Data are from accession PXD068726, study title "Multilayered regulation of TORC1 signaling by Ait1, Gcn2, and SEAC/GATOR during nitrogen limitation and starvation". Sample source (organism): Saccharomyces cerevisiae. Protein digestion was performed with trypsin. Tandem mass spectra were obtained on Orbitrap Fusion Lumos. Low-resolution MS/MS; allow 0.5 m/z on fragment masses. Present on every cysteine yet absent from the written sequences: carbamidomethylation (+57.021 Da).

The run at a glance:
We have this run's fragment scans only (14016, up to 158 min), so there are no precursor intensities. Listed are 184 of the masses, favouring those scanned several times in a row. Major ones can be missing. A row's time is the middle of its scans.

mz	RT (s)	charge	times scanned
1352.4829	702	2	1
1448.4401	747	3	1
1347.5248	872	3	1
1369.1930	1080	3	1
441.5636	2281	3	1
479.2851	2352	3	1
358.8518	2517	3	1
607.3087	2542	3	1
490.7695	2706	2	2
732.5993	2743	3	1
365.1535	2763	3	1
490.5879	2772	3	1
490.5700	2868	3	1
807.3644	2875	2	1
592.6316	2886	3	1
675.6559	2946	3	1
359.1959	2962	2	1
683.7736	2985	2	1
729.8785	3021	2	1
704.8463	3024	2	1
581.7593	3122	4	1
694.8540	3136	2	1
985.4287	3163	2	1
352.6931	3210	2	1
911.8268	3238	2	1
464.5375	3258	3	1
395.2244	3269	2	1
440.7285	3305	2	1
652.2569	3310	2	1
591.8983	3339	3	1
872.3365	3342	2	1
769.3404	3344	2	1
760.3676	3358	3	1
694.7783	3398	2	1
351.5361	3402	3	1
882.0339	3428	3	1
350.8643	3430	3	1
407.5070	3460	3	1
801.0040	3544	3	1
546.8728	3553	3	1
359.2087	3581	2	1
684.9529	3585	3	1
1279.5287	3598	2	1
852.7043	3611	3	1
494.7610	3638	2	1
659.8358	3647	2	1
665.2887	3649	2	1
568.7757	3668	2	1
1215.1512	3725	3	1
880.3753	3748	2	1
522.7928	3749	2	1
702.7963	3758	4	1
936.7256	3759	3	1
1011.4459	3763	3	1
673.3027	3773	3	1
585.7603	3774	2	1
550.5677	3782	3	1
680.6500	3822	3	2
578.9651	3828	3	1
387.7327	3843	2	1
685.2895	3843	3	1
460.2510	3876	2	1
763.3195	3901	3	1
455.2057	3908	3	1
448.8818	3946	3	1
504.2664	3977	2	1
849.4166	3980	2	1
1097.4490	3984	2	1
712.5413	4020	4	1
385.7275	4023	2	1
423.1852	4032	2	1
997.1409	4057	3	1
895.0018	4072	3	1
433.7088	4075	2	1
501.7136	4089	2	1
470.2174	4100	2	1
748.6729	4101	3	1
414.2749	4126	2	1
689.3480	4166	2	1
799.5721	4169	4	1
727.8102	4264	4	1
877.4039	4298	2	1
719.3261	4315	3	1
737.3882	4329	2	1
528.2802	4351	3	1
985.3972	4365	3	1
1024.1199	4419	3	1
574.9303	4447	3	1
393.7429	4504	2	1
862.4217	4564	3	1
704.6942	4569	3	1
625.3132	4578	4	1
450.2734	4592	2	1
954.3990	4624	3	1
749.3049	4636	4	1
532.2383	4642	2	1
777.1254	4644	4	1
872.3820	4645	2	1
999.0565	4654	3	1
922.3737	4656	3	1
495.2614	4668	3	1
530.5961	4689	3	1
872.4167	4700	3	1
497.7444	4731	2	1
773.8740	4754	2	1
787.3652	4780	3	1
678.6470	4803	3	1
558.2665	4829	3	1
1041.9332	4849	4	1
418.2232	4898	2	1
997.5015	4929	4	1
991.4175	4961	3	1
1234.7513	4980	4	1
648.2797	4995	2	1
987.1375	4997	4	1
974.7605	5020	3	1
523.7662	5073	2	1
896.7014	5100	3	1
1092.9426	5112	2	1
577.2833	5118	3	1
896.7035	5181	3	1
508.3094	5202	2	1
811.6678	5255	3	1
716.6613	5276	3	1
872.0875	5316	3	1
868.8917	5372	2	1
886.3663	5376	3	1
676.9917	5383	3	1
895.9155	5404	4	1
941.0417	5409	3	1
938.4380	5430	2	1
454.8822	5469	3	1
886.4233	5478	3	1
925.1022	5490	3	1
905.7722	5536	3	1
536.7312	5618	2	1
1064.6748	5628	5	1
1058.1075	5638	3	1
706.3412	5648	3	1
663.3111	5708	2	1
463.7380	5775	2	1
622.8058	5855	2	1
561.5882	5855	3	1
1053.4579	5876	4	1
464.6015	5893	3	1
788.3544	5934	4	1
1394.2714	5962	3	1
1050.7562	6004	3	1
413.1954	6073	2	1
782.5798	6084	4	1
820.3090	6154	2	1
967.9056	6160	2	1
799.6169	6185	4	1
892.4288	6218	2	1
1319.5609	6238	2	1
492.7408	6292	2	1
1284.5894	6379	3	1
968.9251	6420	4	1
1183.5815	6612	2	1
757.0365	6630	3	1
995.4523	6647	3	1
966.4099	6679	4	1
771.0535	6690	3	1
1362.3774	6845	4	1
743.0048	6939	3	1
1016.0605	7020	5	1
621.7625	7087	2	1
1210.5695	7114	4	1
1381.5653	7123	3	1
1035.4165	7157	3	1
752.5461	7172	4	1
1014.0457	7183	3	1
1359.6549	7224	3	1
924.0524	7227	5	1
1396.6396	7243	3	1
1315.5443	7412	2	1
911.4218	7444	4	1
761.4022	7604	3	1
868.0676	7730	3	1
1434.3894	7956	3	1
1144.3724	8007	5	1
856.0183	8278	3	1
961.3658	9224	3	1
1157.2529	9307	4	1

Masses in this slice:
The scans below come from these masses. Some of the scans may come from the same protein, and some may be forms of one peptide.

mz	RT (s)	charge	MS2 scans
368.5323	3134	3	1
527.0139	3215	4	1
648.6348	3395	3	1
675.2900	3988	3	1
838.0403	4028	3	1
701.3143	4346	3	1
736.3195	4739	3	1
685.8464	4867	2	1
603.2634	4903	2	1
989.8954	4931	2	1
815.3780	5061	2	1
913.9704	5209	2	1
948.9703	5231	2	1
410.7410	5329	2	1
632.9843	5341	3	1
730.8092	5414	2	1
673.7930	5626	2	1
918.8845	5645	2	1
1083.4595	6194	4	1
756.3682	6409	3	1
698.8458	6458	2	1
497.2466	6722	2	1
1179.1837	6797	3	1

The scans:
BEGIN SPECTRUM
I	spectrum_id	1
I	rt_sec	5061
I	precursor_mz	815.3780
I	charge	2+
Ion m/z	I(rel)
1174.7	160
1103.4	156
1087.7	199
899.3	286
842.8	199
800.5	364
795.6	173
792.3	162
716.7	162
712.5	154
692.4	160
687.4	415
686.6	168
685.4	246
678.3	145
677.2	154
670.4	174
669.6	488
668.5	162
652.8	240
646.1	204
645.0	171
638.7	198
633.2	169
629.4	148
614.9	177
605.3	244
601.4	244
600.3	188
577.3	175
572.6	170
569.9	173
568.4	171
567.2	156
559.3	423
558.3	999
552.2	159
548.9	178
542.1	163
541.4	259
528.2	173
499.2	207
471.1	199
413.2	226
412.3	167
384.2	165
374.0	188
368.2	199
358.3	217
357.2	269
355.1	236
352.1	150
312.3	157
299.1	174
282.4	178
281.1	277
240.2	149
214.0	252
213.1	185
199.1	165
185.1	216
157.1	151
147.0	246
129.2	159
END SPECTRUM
Annotated peaks:
mz,ion
147.0,y1 +K
558.3,y5
687.4,y6 +E
800.5,y7 +I
1087.7,y10 +STV
1174.7,y11 +S
129.2,y1-H2O
214.0,b3-H3PO4
633.2,b8-H3PO4
559.3,y5 isotope
Match: SGS(ph)SGSSTVIEPSNIK
Assignment confidence: weak, 55%
Could also be: S(ph)GSSGSSTVIEPSNIK - very weak, 25%; SGSS(ph)GSSTVIEPSNIK - very weak, 15%
Source protein: GTP-binding protein YPT11 (YPT11, P48559)

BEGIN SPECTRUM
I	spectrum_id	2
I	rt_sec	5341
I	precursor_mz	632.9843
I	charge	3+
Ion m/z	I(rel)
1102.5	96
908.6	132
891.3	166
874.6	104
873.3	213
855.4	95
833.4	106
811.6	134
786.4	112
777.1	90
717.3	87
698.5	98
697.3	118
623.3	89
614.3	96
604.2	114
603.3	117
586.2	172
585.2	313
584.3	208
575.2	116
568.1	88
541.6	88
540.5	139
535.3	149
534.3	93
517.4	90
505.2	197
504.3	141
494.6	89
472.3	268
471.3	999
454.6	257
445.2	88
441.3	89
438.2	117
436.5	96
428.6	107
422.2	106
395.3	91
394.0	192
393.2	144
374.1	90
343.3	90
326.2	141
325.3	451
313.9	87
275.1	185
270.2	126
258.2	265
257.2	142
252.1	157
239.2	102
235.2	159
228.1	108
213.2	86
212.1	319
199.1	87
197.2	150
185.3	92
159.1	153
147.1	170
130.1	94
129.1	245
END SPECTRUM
Annotated peaks:
mz,ion
147.1,y1 +K
275.1,y2 +Q
374.1,y3 +V
471.3,y4 +P
584.3,y5 +I
697.3,y6 +L
811.6,y7 +N
908.6,y8 +P
159.1,b2 +SA
129.1,y1-H2O
257.2,y2-H2O
258.2,y2-NH3
603.3,b6-H2O
717.3,b7-H2O
891.3,b9-H3PO4
1102.5,b11-H3PO4
472.3,y4 isotope
Match: SAEPHVNSS(ph)PNLIPVQK
Assignment confidence: weak, 55%
Could also be: SAEPHVNS(ph)SPNLIPVQK - very weak, 35%; S(ph)AEPHVNSSPNLIPVQK - very weak, 10%
Source protein: RNA-binding protein VTS1 (VTS1, Q08831)

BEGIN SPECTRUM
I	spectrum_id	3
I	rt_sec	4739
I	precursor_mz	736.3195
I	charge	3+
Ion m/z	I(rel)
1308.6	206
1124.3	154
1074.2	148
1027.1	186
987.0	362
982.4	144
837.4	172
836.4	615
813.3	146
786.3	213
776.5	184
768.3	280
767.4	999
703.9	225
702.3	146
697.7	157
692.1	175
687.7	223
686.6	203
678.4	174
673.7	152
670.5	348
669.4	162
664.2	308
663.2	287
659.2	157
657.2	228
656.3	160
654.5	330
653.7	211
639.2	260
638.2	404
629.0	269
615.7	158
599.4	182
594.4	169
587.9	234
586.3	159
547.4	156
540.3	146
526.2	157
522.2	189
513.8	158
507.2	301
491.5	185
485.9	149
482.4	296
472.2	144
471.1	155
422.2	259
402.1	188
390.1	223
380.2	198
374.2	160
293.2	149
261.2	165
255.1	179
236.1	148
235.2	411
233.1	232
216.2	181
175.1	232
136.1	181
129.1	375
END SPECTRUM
Annotated peaks:
mz,ion
175.1,y1 +R
507.2,y4 +NMS
670.5,y5 +Y
767.4,y6 +P
654.5,y11++
776.5,y13++ +FP
987.0,y16++ +YEE
235.2,b2 +HP
656.3,b5 +YEE
402.1,b6++ +F
836.4,y7-H3PO4
526.2,y9-H3PO4++
380.2,b3-H2O
638.2,b5-H2O
703.9,p-H3PO4+++
136.1,imm. Y
768.3,y6 isotope
837.4,y7-H3PO4 isotope
Match: HPYEEFPTGSKS(ph)PYNMSR
Assignment confidence: weak, 50%
Could also be: HPYEEFPTGS(ph)KSPYNMSR - weak, 40%; HPYEEFPT(ph)GSKSPYNMSR - very weak, 10%
Source protein: RNA-binding protein VTS1 (VTS1, Q08831)

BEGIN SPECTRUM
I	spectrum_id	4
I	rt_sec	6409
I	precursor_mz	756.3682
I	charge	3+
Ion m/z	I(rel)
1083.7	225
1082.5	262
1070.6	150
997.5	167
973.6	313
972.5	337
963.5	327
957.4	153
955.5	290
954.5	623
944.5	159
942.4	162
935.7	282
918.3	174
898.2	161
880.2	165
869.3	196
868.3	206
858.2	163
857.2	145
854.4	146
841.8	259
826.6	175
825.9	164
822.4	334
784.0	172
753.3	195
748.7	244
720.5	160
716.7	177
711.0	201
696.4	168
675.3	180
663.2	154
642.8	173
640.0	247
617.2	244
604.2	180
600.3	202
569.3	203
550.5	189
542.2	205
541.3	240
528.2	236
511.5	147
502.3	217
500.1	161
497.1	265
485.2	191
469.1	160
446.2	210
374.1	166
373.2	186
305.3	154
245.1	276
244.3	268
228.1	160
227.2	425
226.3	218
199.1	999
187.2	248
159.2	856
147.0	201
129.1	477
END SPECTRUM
Annotated peaks:
mz,ion
147.0,y1 +K
305.3,y3 +GT
858.2,y8
1070.6,y10 +PD
227.2,b2 +LL
129.1,y1-H2O
199.1,a2
600.3,y11++ or y16+++
Match: LLNEEEDLIKPDDIS(ph)SAGTK
Assignment confidence: moderate, 80%
Could also be: something unlisted - very weak, 20%

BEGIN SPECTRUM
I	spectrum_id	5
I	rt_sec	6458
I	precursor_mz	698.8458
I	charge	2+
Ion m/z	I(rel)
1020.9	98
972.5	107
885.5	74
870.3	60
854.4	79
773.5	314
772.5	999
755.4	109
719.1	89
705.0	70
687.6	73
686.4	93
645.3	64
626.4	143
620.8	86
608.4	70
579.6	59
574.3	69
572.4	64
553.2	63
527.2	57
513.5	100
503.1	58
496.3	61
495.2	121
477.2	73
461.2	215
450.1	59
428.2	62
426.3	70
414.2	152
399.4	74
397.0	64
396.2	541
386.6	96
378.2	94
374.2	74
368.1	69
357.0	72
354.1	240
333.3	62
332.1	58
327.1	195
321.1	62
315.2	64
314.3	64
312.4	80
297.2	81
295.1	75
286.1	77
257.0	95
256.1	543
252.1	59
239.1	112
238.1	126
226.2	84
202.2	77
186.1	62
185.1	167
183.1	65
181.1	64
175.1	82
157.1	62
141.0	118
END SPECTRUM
Annotated peaks:
mz,ion
374.2,y3 +NIK
461.2,y4 +S
574.3,y5 +I
772.5,y7 +PT
885.5,y8 +I
972.5,y9 +S
239.1,b2 +S(ph)A
354.1,b3 +D
755.4,y7-NH3
513.5,y10-H2O++
141.0,b2-H3PO4
256.1,b3-H3PO4
327.1,b4-H3PO4
414.2,b5-H3PO4
527.2,b6-H3PO4
773.5,y7 isotope
Match: S(ph)ADASIPTISNIK
Assignment confidence: very strong, 99%
Could also be: none in contention
Source protein: Uncharacterized protein JIP4 (JIP4, Q03361)

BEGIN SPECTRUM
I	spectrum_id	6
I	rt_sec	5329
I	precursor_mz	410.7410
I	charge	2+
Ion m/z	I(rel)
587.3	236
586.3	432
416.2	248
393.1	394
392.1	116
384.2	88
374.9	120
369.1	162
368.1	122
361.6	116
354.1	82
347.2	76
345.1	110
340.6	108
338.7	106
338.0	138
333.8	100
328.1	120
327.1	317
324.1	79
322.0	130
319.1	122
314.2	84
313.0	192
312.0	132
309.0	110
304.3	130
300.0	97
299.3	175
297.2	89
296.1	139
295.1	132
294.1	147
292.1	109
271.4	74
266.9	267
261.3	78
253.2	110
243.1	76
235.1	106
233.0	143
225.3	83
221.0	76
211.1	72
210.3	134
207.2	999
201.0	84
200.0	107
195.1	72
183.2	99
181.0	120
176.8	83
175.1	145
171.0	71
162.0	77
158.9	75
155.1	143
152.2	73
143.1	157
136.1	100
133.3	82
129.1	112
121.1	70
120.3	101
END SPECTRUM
Annotated peaks:
mz,ion
175.1,y1 +R
345.1,y3 +GI
416.2,y4 +A
586.3,y6 +GL
235.1,b2 +SF
292.1,b3 +G
327.1,y3-H2O
207.2,a2
120.3,imm. F
Match: SFGLAGIR
Assignment confidence: weak, 60%
Could also be: something unlisted - weak, 40%
Source protein: Histidinol-phosphate aminotransferase (HIS5, P07172), if the peptide is right

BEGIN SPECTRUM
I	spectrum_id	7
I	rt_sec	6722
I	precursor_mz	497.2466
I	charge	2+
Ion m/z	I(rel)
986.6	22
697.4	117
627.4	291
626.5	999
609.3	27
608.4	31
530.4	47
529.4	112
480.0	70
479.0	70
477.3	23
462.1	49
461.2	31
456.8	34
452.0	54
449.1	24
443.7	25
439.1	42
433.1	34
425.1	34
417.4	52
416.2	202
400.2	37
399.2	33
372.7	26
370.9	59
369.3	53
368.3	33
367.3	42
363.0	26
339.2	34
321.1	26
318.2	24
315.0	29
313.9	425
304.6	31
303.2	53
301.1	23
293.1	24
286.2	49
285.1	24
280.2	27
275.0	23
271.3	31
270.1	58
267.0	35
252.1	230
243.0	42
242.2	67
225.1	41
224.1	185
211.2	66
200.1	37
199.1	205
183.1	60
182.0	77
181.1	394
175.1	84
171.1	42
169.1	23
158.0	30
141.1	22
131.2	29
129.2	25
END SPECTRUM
Annotated peaks:
mz,ion
175.1,y1 +R
303.2,y2 +Q
416.2,y3 +L
529.4,y4 +L
626.5,y5 +P
313.9,y5++
697.4,y6 +A
286.2,y2-NH3
399.2,y3-NH3
199.1,b2-H3PO4
270.1,b3-H3PO4
367.3,b4-H3PO4
417.4,y3 isotope
530.4,y4 isotope
627.4,y5 isotope
Match: (ac)-SS(ph)APLLQR
Assignment confidence: weak, 60%
Could also be: (ac)-S(ph)SAPLLQR - very weak, 35%
Source protein: Vacuolar transporter chaperone complex subunit 1 (VTC1, P40046)

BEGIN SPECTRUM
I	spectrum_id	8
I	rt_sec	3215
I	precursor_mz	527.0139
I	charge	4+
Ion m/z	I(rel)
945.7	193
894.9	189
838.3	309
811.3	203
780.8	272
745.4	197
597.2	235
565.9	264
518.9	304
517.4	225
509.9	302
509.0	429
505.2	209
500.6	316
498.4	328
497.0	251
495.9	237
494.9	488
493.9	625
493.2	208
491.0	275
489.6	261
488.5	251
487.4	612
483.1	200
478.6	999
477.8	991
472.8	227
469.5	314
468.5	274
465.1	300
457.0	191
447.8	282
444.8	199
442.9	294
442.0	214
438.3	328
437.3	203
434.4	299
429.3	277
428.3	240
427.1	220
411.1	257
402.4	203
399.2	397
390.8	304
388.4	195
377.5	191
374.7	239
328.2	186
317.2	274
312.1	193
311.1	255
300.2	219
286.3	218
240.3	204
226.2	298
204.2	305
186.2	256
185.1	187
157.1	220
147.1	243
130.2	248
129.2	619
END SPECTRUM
Annotated peaks:
mz,ion
147.1,y1 +K
204.2,y2 +G
317.2,y3 +L
477.8,y10++
838.3,b15++
894.9,b16++ +I
186.2,y2-H2O
300.2,y3-NH3
399.2,b7-H3PO4++
129.2,a1 or y1-H2O
Match: RKTS(ph)DLNQEHGNGSAILGK
Assignment confidence: moderate, 65%
Could also be: RKT(ph)SDLNQEHGNGSAILGK - very weak, 25%; RKTSDLNQEHGNGS(ph)AILGK - very weak, 10%
Source protein: Inner nuclear membrane protein SRC1 (SRC1, Q03707)

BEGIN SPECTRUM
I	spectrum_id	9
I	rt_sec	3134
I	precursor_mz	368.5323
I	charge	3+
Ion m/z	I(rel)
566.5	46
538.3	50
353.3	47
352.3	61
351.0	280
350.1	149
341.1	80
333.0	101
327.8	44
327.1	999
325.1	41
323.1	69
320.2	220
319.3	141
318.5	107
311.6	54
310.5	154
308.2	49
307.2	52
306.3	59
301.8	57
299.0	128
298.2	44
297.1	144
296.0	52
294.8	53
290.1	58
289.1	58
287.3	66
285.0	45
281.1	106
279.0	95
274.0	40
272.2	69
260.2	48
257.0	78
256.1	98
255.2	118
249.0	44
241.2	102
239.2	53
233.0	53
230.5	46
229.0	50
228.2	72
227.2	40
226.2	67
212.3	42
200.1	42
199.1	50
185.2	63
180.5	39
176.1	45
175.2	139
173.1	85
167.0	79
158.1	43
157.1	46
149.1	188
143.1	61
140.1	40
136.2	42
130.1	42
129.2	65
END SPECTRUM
Annotated peaks: -
Match: no reliable match

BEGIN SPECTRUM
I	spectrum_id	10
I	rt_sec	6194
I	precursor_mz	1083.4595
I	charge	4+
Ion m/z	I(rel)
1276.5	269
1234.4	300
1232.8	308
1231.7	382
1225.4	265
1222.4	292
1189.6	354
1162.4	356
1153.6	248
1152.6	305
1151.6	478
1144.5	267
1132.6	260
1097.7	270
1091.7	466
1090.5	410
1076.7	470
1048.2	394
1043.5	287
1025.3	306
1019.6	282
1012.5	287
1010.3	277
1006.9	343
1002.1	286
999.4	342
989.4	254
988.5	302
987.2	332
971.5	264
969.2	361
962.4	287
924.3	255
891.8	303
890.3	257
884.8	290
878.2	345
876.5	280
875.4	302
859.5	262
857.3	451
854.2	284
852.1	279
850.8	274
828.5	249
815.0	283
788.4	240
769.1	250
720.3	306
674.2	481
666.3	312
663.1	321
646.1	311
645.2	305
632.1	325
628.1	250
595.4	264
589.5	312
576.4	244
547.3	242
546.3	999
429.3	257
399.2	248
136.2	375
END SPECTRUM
Annotated peaks:
mz,ion
720.3,y7
857.3,y8 +H
988.5,y9 +M
1151.6,y10 +Y
576.4,y10++
1048.2,y27+++
399.2,b4
546.3,b5 +F
674.2,b6 +Q
788.4,b7 +N
875.4,b8 +S
962.4,b9 +S
1076.7,b10 +N
1189.6,b11 +L
595.4,b11++
1276.5,b12 +S
884.8,b16++
971.5,y9-NH3
429.3,y8++ or b8-H2O++
136.2,imm. Y
547.3,b5 isotope
1152.6,y10 isotope
Match: RNGAFQNSSNLSYNNTGIS(ph)DDENDEEDIYMHDVNSASK
Assignment confidence: weak, 40%
Could also be: RNGAFQNSSNLSY(ph)NNTGISDDENDEEDIYMHDVNSASK - very weak, 25%; RNGAFQNSSNLSYNNTGISDDENDEEDIY(ph)MHDVNSASK - very weak, 15%; RNGAFQNSSNLSYNNT(ph)GISDDENDEEDIYMHDVNSASK - very weak, 10%; something unlisted - very weak, 10%
Source protein: Exosome complex component RRP4 (RRP4, P38792)

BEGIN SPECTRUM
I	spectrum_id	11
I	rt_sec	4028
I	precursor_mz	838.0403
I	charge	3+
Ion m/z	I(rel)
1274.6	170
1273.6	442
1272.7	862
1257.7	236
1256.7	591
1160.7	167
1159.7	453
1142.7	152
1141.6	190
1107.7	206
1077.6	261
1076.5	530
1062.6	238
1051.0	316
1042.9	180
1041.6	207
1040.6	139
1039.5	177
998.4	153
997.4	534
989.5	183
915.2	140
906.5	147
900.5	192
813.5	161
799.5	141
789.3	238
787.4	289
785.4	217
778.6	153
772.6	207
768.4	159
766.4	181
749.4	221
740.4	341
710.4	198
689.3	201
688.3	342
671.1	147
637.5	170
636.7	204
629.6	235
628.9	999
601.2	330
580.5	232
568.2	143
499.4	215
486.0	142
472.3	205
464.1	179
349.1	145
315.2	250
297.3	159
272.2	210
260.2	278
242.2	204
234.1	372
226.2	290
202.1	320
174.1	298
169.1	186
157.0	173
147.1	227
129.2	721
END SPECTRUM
Annotated peaks:
mz,ion
147.1,y1 +K
234.1,y2 +S
349.1,y3 +D
601.2,y5 +HD
688.3,y6 +S
787.4,y7 +V
989.5,y9 +SD
1076.5,y10 +S
1272.7,y12 +PV
636.7,y12++
915.2,y17++
202.1,b2 +NS
315.2,b3 +L
129.2,y1-H2O
297.3,b3-H2O
813.5,b8-H3PO4
900.5,b9-H3PO4
174.1,a2
464.1,y4 or b4-H2O
689.3,y6 isotope
1077.6,y10 isotope
1273.6,y12 isotope
Match: NSLS(ph)SDNLSNKPVSSDVSHDDSK
Assignment confidence: weak, 55%
Could also be: NSLSS(ph)DNLSNKPVSSDVSHDDSK - very weak, 30%; NSLSSDNLS(ph)NKPVSSDVSHDDSK - very weak, 10%
Source protein: Arrestin-related trafficking adapter 6 (ALY1, P36117)

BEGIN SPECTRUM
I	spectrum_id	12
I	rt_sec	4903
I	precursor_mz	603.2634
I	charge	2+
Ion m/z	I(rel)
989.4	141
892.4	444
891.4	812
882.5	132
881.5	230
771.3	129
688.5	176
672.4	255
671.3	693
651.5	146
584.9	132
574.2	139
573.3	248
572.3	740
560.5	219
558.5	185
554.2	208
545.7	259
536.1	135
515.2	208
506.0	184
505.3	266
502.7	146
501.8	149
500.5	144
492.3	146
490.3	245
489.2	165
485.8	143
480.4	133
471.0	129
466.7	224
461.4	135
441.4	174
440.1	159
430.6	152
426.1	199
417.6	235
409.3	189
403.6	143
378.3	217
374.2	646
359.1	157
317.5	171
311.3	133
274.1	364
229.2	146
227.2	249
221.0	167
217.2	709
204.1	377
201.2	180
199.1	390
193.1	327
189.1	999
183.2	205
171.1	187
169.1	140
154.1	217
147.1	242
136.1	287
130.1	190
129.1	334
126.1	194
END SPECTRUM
Annotated peaks:
mz,ion
147.1,y1 +K
204.1,y2 +G
374.2,y4 +GL
489.2,y5 +D
466.7,y8++ +YVT(ph)
989.4,y9 +G
217.2,b2 +SE
274.1,b3 +G
129.1,y1-H2O
572.3,y6-H3PO4
671.3,y7-H3PO4
891.4,y9-H3PO4
199.1,b2-H2O
189.1,a2
136.1,imm. Y
573.3,y6-H3PO4 isotope
672.4,y7-H3PO4 isotope
892.4,y9-H3PO4 isotope
Match: SEGYVT(ph)DGLGK
Assignment confidence: very strong, 99%
Could also be: none in contention
Source protein: Signal transduction protein MDG1 (MDG1, P53885)

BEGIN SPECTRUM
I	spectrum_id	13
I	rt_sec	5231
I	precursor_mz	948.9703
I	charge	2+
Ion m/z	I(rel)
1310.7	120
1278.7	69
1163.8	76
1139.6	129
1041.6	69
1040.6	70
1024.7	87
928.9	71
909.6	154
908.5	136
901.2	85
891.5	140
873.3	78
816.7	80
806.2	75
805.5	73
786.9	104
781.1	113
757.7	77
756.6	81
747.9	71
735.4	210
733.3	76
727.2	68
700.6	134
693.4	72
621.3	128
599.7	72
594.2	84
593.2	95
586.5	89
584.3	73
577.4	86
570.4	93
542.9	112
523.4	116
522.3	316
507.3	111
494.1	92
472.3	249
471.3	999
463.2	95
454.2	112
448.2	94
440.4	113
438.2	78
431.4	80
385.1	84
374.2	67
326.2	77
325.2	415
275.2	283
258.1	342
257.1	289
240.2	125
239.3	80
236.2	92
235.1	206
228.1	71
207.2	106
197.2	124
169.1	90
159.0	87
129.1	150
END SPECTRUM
Annotated peaks:
mz,ion
275.2,y2 +QK
374.2,y3 +V
471.3,y4 +P
584.3,y5 +I
908.5,y8 +PNL
159.0,b2 +SA
385.1,b4 +EP
522.3,b5 +H
621.3,b6 +V
735.4,b7 +N
129.1,y1-H2O
257.1,y2-H2O
258.1,y2-NH3
747.9,y13-H2O++
756.6,y14-H3PO4++
593.2,a6
891.5,b9-H3PO4 or y8-NH3
472.3,y4 isotope
523.4,b5 isotope
Match: SAEPHVNSS(ph)PNLIPVQK
Assignment confidence: moderate, 75%
Could also be: SAEPHVNS(ph)SPNLIPVQK - very weak, 25%
Source protein: RNA-binding protein VTS1 (VTS1, Q08831)

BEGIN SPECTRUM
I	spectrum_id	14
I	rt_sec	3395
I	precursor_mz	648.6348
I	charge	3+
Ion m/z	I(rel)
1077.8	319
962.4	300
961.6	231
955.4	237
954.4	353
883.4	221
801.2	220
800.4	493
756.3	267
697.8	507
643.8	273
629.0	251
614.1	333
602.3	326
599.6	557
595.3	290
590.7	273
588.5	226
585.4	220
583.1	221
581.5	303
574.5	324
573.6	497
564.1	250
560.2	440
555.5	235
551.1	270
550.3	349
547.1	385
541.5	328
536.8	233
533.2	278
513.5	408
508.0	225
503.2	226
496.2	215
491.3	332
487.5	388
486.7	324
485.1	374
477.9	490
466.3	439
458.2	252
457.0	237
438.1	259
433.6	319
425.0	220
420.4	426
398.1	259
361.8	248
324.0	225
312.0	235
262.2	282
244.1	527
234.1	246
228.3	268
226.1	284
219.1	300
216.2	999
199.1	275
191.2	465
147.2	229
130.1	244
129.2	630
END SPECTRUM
Annotated peaks:
mz,ion
262.2,y2 +SR
420.4,y4 +SA
491.3,y5 +A
216.2,b2 +SK
756.3,b8
643.8,b13++
438.1,y9-H3PO4++
199.1,b2-NH3
486.7,y9++ or b10++
Match: SKPSSPTATDINSS(ph)ASASR
Assignment confidence: moderate, 75%
Could also be: SKPSSPTATDINS(ph)SASASR - very weak, 10%; SKPSSPTAT(ph)DINSSASASR - very weak, 5%
Source protein: Uncharacterized protein JIP4 (JIP4, Q03361)

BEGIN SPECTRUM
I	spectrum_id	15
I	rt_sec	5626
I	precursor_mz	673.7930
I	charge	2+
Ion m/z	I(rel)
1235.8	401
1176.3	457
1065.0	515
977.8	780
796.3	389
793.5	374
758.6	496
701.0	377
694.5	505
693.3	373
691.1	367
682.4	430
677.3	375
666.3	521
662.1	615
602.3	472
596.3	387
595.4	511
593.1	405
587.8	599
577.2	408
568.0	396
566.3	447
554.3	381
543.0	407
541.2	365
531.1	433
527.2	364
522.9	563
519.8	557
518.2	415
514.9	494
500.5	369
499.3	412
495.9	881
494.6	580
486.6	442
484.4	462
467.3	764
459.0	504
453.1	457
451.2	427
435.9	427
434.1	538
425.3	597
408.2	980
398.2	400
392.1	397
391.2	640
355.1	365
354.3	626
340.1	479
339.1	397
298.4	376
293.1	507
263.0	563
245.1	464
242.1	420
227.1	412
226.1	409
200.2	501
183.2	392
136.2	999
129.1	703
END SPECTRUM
Annotated peaks:
mz,ion
263.0,y2 +DE
242.1,b2 +KL
693.3,b5 +S(ph)FH
391.2,b3-H2O
595.4,b5-H3PO4
298.4,b5-H3PO4++
694.5,b6-H3PO4
136.2,imm. Y
Match: KLS(ph)FHVYEDE
Assignment confidence: strong, 85%
Could also be: something unlisted - very weak, 15%
Source protein: APC/C-CDH1 modulator 1 (ACM1, Q08981)

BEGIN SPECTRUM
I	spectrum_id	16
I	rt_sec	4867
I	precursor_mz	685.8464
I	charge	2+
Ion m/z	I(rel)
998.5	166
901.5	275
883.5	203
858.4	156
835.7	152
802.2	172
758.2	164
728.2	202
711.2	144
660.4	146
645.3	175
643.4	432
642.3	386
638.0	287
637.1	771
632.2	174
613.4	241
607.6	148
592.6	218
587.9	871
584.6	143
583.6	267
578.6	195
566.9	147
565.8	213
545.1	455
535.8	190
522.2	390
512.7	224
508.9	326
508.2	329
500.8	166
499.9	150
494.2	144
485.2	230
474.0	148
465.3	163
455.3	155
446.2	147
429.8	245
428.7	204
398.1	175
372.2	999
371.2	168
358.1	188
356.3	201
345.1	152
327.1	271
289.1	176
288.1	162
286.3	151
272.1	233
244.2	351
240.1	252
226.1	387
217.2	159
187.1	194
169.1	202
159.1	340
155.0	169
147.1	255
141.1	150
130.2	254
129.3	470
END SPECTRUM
Annotated peaks:
mz,ion
147.1,y1 +K
372.2,y3 +PQ
485.2,y4 +L
613.4,y5 +K
474.0,y8++ +FAD
187.1,b2 +VS
643.4,b6
169.1,b2-H2O
240.1,b3-H2O
327.1,b4-H3PO4
660.4,b7-H3PO4
901.5,b9-H3PO4
998.5,b10-H3PO4
159.1,a2
858.4,a8
637.1,p-H3PO4++
Match: VSAS(ph)FADKLPQK
Assignment confidence: strong, 95%
Could also be: none in contention
Source protein: Inner nuclear membrane protein SRC1 (SRC1, Q03707)

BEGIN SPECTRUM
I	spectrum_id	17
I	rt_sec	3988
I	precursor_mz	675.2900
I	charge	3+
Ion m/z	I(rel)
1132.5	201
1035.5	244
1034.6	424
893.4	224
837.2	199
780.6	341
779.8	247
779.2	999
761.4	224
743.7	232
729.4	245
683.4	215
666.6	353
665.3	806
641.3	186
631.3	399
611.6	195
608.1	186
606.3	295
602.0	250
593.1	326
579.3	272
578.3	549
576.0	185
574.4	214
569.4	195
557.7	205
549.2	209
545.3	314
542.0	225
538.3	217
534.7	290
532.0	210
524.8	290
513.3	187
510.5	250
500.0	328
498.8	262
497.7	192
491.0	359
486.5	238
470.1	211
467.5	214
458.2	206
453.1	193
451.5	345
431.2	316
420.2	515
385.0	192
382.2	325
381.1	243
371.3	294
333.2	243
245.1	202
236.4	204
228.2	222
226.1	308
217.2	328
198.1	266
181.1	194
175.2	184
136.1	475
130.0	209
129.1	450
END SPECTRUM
Annotated peaks:
mz,ion
175.2,y1 +R
333.2,y3 +AS
420.2,y4 +S
578.3,y6 +SA
665.3,y7 +S
779.2,y8 +N
641.3,y13++
1132.5,b10
245.1,y2-NH3
761.4,y8-H2O
198.1,b2-H3PO4
382.2,b4-H3PO4
549.2,b5-H3PO4
557.7,b10-H2O++
574.4,b11-H3PO4++
631.3,b12-H3PO4++
579.3,y6 isotope
Match: S(ph)KPSS(ph)PTATDINSSASASR
Assignment confidence: moderate, 65%
Could also be: SKPS(ph)S(ph)PTATDINSSASASR - very weak, 20%; S(ph)KPS(ph)SPTATDINSSASASR - very weak, 5%
Source protein: Uncharacterized protein JIP4 (JIP4, Q03361)

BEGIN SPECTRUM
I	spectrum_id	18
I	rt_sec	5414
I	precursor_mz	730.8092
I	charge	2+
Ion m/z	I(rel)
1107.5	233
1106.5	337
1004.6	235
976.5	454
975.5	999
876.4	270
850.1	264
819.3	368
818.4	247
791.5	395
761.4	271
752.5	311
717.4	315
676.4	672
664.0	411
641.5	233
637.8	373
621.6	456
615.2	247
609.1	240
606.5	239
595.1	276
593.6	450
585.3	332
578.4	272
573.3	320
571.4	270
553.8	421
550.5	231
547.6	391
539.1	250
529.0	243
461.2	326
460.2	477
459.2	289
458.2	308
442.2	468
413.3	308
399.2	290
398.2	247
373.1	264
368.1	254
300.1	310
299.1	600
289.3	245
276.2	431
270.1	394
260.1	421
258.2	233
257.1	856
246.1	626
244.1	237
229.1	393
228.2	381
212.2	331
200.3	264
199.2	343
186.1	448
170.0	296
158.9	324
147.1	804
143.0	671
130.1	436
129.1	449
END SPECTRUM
Annotated peaks:
mz,ion
147.1,y1 +K
260.1,y2 +I
373.1,y3 +L
460.2,y4 +S
547.6,y5 +S
676.4,y6 +E
791.5,y7 +D
143.0,b2 +AA
257.1,b3 +N
129.1,y1-H2O
975.5,y9-H3PO4
1106.5,y10-H3PO4
229.1,a3
976.5,y9-H3PO4 isotope
1107.5,y10-H3PO4 isotope
Match: AANMS(ph)DDESSLIK
Assignment confidence: very strong, 99%
Could also be: none in contention
Source protein: AP-1-like transcription factor YAP1 (YAP1, P19880)

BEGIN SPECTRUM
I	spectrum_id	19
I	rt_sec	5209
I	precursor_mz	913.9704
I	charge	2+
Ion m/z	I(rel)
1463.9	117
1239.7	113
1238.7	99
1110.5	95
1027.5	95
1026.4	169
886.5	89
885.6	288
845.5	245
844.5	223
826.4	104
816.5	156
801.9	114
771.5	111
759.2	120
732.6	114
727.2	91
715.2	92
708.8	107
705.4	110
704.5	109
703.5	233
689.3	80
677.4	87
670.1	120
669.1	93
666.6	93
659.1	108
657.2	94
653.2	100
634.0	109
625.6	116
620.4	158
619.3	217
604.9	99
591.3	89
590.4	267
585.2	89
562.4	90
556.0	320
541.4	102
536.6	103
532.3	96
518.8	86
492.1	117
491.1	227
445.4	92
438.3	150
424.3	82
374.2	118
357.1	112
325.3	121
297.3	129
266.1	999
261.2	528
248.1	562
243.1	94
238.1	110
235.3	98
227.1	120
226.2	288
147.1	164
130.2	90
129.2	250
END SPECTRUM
Annotated peaks:
mz,ion
147.1,y1 +K
261.2,y2 +N
374.2,y3 +I
445.4,y4 +A
532.3,y5 +S
619.3,y6 +S
844.5,y8 +PQ
669.1,y12++
266.1,b3 +GAH
491.1,b6 +PGA
590.4,b7 +V
703.5,b8 +L
816.5,b9 +L
243.1,y2-H2O
826.4,y8-H2O
1238.7,y12-H3PO4
1463.9,y15-H3PO4
248.1,b3-H2O
556.0,b12-H3PO4++
238.1,a3
562.4,a7
129.2,b2 or y1-H2O
885.6,b10-H3PO4 or y17++
591.3,b7 isotope
704.5,b8 isotope
Match: GAHPGAVLLS(ph)PQSSAINK
Assignment confidence: very strong, 99%
Could also be: none in contention
Source protein: RNA-binding protein VTS1 (VTS1, Q08831)

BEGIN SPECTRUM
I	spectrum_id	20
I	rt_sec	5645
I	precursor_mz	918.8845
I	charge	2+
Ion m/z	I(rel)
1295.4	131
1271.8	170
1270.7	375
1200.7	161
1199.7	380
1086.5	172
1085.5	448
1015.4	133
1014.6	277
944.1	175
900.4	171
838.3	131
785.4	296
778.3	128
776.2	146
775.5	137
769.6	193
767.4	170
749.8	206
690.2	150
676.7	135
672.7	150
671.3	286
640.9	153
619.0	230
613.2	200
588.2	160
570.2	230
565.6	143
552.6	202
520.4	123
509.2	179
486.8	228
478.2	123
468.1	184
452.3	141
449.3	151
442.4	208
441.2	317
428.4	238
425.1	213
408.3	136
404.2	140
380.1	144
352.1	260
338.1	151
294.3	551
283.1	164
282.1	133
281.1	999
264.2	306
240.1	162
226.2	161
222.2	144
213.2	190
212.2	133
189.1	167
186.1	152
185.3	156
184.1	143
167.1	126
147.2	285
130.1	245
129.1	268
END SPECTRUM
Annotated peaks:
mz,ion
147.2,y1 +K
294.3,y2 +F
441.2,y3 +F
570.2,y4 +E
671.3,y5 +T
785.4,y6 +N
900.4,y7 +D
1014.6,y8 +N
1085.5,y9 +A
1199.7,y10 +N
1270.7,y11 +A
189.1,b2 +ST
129.1,y1-H2O
767.4,y6-H2O
338.1,b3-H2O
425.1,a4
1086.5,y9 isotope
1200.7,y10 isotope
1271.8,y11 isotope
Match: STS(ph)PNANANDNTEFFK
Assignment confidence: strong, 95%
Could also be: none in contention
Source protein: Glycerophosphocholine phosphodiesterase GDE1 (GDE1, Q02979)

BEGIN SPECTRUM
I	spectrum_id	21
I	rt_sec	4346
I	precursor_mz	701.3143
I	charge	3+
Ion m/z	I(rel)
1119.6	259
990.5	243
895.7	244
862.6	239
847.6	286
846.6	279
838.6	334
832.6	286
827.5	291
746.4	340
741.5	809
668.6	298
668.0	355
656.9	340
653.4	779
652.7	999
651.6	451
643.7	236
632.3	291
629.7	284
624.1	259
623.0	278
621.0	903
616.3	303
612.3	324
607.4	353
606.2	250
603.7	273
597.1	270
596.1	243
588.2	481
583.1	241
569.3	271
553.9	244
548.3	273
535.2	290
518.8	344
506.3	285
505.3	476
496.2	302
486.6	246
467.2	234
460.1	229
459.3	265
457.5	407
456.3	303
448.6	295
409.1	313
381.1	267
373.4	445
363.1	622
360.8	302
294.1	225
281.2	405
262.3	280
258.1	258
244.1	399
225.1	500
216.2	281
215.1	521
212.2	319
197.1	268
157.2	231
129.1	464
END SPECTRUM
Annotated peaks:
mz,ion
632.3,y5
381.1,y6++ +E
862.6,y7 +T
990.5,y8 +Q
496.2,y8++
1119.6,y9 +E
668.0,y11++ +SQ
741.5,y12++ +F
129.1,y1-H2O
225.1,b2-H2O
409.1,b4-H3PO4
215.1,a2
262.3,y2 or b5-H3PO4++
621.0,b10++ or y15+++
Match: ELS(ph)PNFSQEQTENKQDK
Assignment confidence: very strong, 99%
Could also be: none in contention
Source protein: ULP1-interacting protein 4 (UIP4, Q08926)

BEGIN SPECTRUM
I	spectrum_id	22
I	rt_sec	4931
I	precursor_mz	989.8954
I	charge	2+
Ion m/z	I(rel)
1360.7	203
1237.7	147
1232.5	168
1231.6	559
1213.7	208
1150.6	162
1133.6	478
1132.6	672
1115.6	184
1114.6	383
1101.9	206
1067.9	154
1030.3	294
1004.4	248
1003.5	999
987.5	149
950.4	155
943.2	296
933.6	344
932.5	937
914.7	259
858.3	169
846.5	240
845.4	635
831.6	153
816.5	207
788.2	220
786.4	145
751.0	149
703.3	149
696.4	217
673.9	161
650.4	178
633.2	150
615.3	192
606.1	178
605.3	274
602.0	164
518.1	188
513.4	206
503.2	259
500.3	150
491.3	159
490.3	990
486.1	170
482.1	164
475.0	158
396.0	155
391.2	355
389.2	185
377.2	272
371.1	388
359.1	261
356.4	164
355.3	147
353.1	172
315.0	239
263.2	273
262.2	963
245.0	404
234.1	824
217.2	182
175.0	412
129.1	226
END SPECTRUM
Annotated peaks:
mz,ion
175.0,y1 +R
262.2,y2 +S
391.2,y3 +E
490.3,y4 +V
605.3,y5 +D
943.2,y8 +GNS(ph)
1030.3,y9 +S
377.2,b3 +NFD
650.4,b6 +GSE
845.4,y8-H3PO4
932.5,y9-H3PO4
1003.5,y10-H3PO4
1132.6,y11-H3PO4
1231.6,y12-H3PO4
1360.7,y13-H3PO4
359.1,b3-H2O
503.2,b5-H2O
633.2,b6-NH3
234.1,a2
245.0,b2-NH3 or y2-NH3
491.3,y4 isotope
846.5,y8-H3PO4 isotope
933.6,y9-H3PO4 isotope
1004.4,y10-H3PO4 isotope
1133.6,y11-H3PO4 isotope
1232.5,y12-H3PO4 isotope
Match: NFDGSEVEASGNS(ph)DVESR
Assignment confidence: strong, 95%
Could also be: none in contention
Source protein: Ubiquitin-like-specific protease 1 (ULP1, Q02724)

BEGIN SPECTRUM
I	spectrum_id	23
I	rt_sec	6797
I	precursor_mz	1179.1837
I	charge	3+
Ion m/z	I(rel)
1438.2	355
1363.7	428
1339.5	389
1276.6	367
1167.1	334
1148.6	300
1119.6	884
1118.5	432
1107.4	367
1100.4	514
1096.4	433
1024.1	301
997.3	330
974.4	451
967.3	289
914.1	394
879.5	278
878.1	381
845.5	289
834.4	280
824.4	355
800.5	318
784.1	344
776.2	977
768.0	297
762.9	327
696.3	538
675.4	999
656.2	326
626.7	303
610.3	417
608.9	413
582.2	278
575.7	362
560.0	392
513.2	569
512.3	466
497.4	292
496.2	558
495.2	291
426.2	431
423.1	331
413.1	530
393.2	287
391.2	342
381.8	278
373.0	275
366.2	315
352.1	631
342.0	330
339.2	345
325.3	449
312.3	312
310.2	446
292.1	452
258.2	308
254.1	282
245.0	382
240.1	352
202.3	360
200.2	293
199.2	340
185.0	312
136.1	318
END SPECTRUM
Annotated peaks: -
Match: no confident match

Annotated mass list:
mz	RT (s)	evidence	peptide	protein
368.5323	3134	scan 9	no label	-
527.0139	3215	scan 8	RKTS(ph)DLNQEHGNGSAILGK (site uncertain)	SRC1
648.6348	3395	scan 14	SKPSSPTATDINSS(ph)ASASR (site uncertain)	JIP4
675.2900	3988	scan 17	S(ph)KPSS(ph)PTATDINSSASASR (site uncertain)	JIP4
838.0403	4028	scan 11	NSLS(ph)SDNLSNKPVSSDVSHDDSK (site uncertain)	ALY1
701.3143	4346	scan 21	ELS(ph)PNFSQEQTENKQDK	UIP4
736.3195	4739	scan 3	HPYEEFPTGSKS(ph)PYNMSR (site uncertain)	VTS1
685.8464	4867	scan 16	VSAS(ph)FADKLPQK	SRC1
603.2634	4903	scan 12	SEGYVT(ph)DGLGK	MDG1
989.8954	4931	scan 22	NFDGSEVEASGNS(ph)DVESR	ULP1
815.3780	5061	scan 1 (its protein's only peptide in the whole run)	SGS(ph)SGSSTVIEPSNIK (site uncertain)	YPT11 (rests on one peptide)
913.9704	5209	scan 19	GAHPGAVLLS(ph)PQSSAINK	VTS1
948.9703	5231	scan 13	SAEPHVNSS(ph)PNLIPVQK (site uncertain)	VTS1
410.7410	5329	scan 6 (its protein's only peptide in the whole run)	SFGLAGIR (uncertain)	HIS5, if the peptide is right (rests on one peptide)
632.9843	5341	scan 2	SAEPHVNSS(ph)PNLIPVQK (site uncertain)	VTS1
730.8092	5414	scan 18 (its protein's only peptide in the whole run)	AANMS(ph)DDESSLIK	YAP1 (rests on one peptide)
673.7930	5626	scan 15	KLS(ph)FHVYEDE	ACM1
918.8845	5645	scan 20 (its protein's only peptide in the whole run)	STS(ph)PNANANDNTEFFK	GDE1 (rests on one peptide)
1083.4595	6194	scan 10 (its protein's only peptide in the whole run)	RNGAFQNSSNLSYNNTGIS(ph)DDENDEEDIYMHDVNSASK (site uncertain)	RRP4 (rests on one peptide)
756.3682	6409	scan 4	LLNEEEDLIKPDDIS(ph)SAGTK (uncertain)	-
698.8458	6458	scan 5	S(ph)ADASIPTISNIK	JIP4
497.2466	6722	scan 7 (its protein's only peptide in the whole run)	(ac)-SS(ph)APLLQR (site uncertain)	VTC1 (rests on one peptide)
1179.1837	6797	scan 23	no label	-

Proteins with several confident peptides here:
- Scans 2, 3, 13 and 19: 3 peptides of RNA-binding protein VTS1 (VTS1, Q08831). These scans cover residues 3-38 and 311-327 of its 523 residues.
- Scans 5, 14 and 17: 2 peptides of Uncharacterized protein JIP4 (JIP4, Q03361). These scans cover residues 510-522 and 705-723 of its 876 residues.
- Scans 8 and 16: 2 peptides of Inner nuclear membrane protein SRC1 (SRC1, Q03707). These scans cover residues 218-236 and 298-309 of its 834 residues.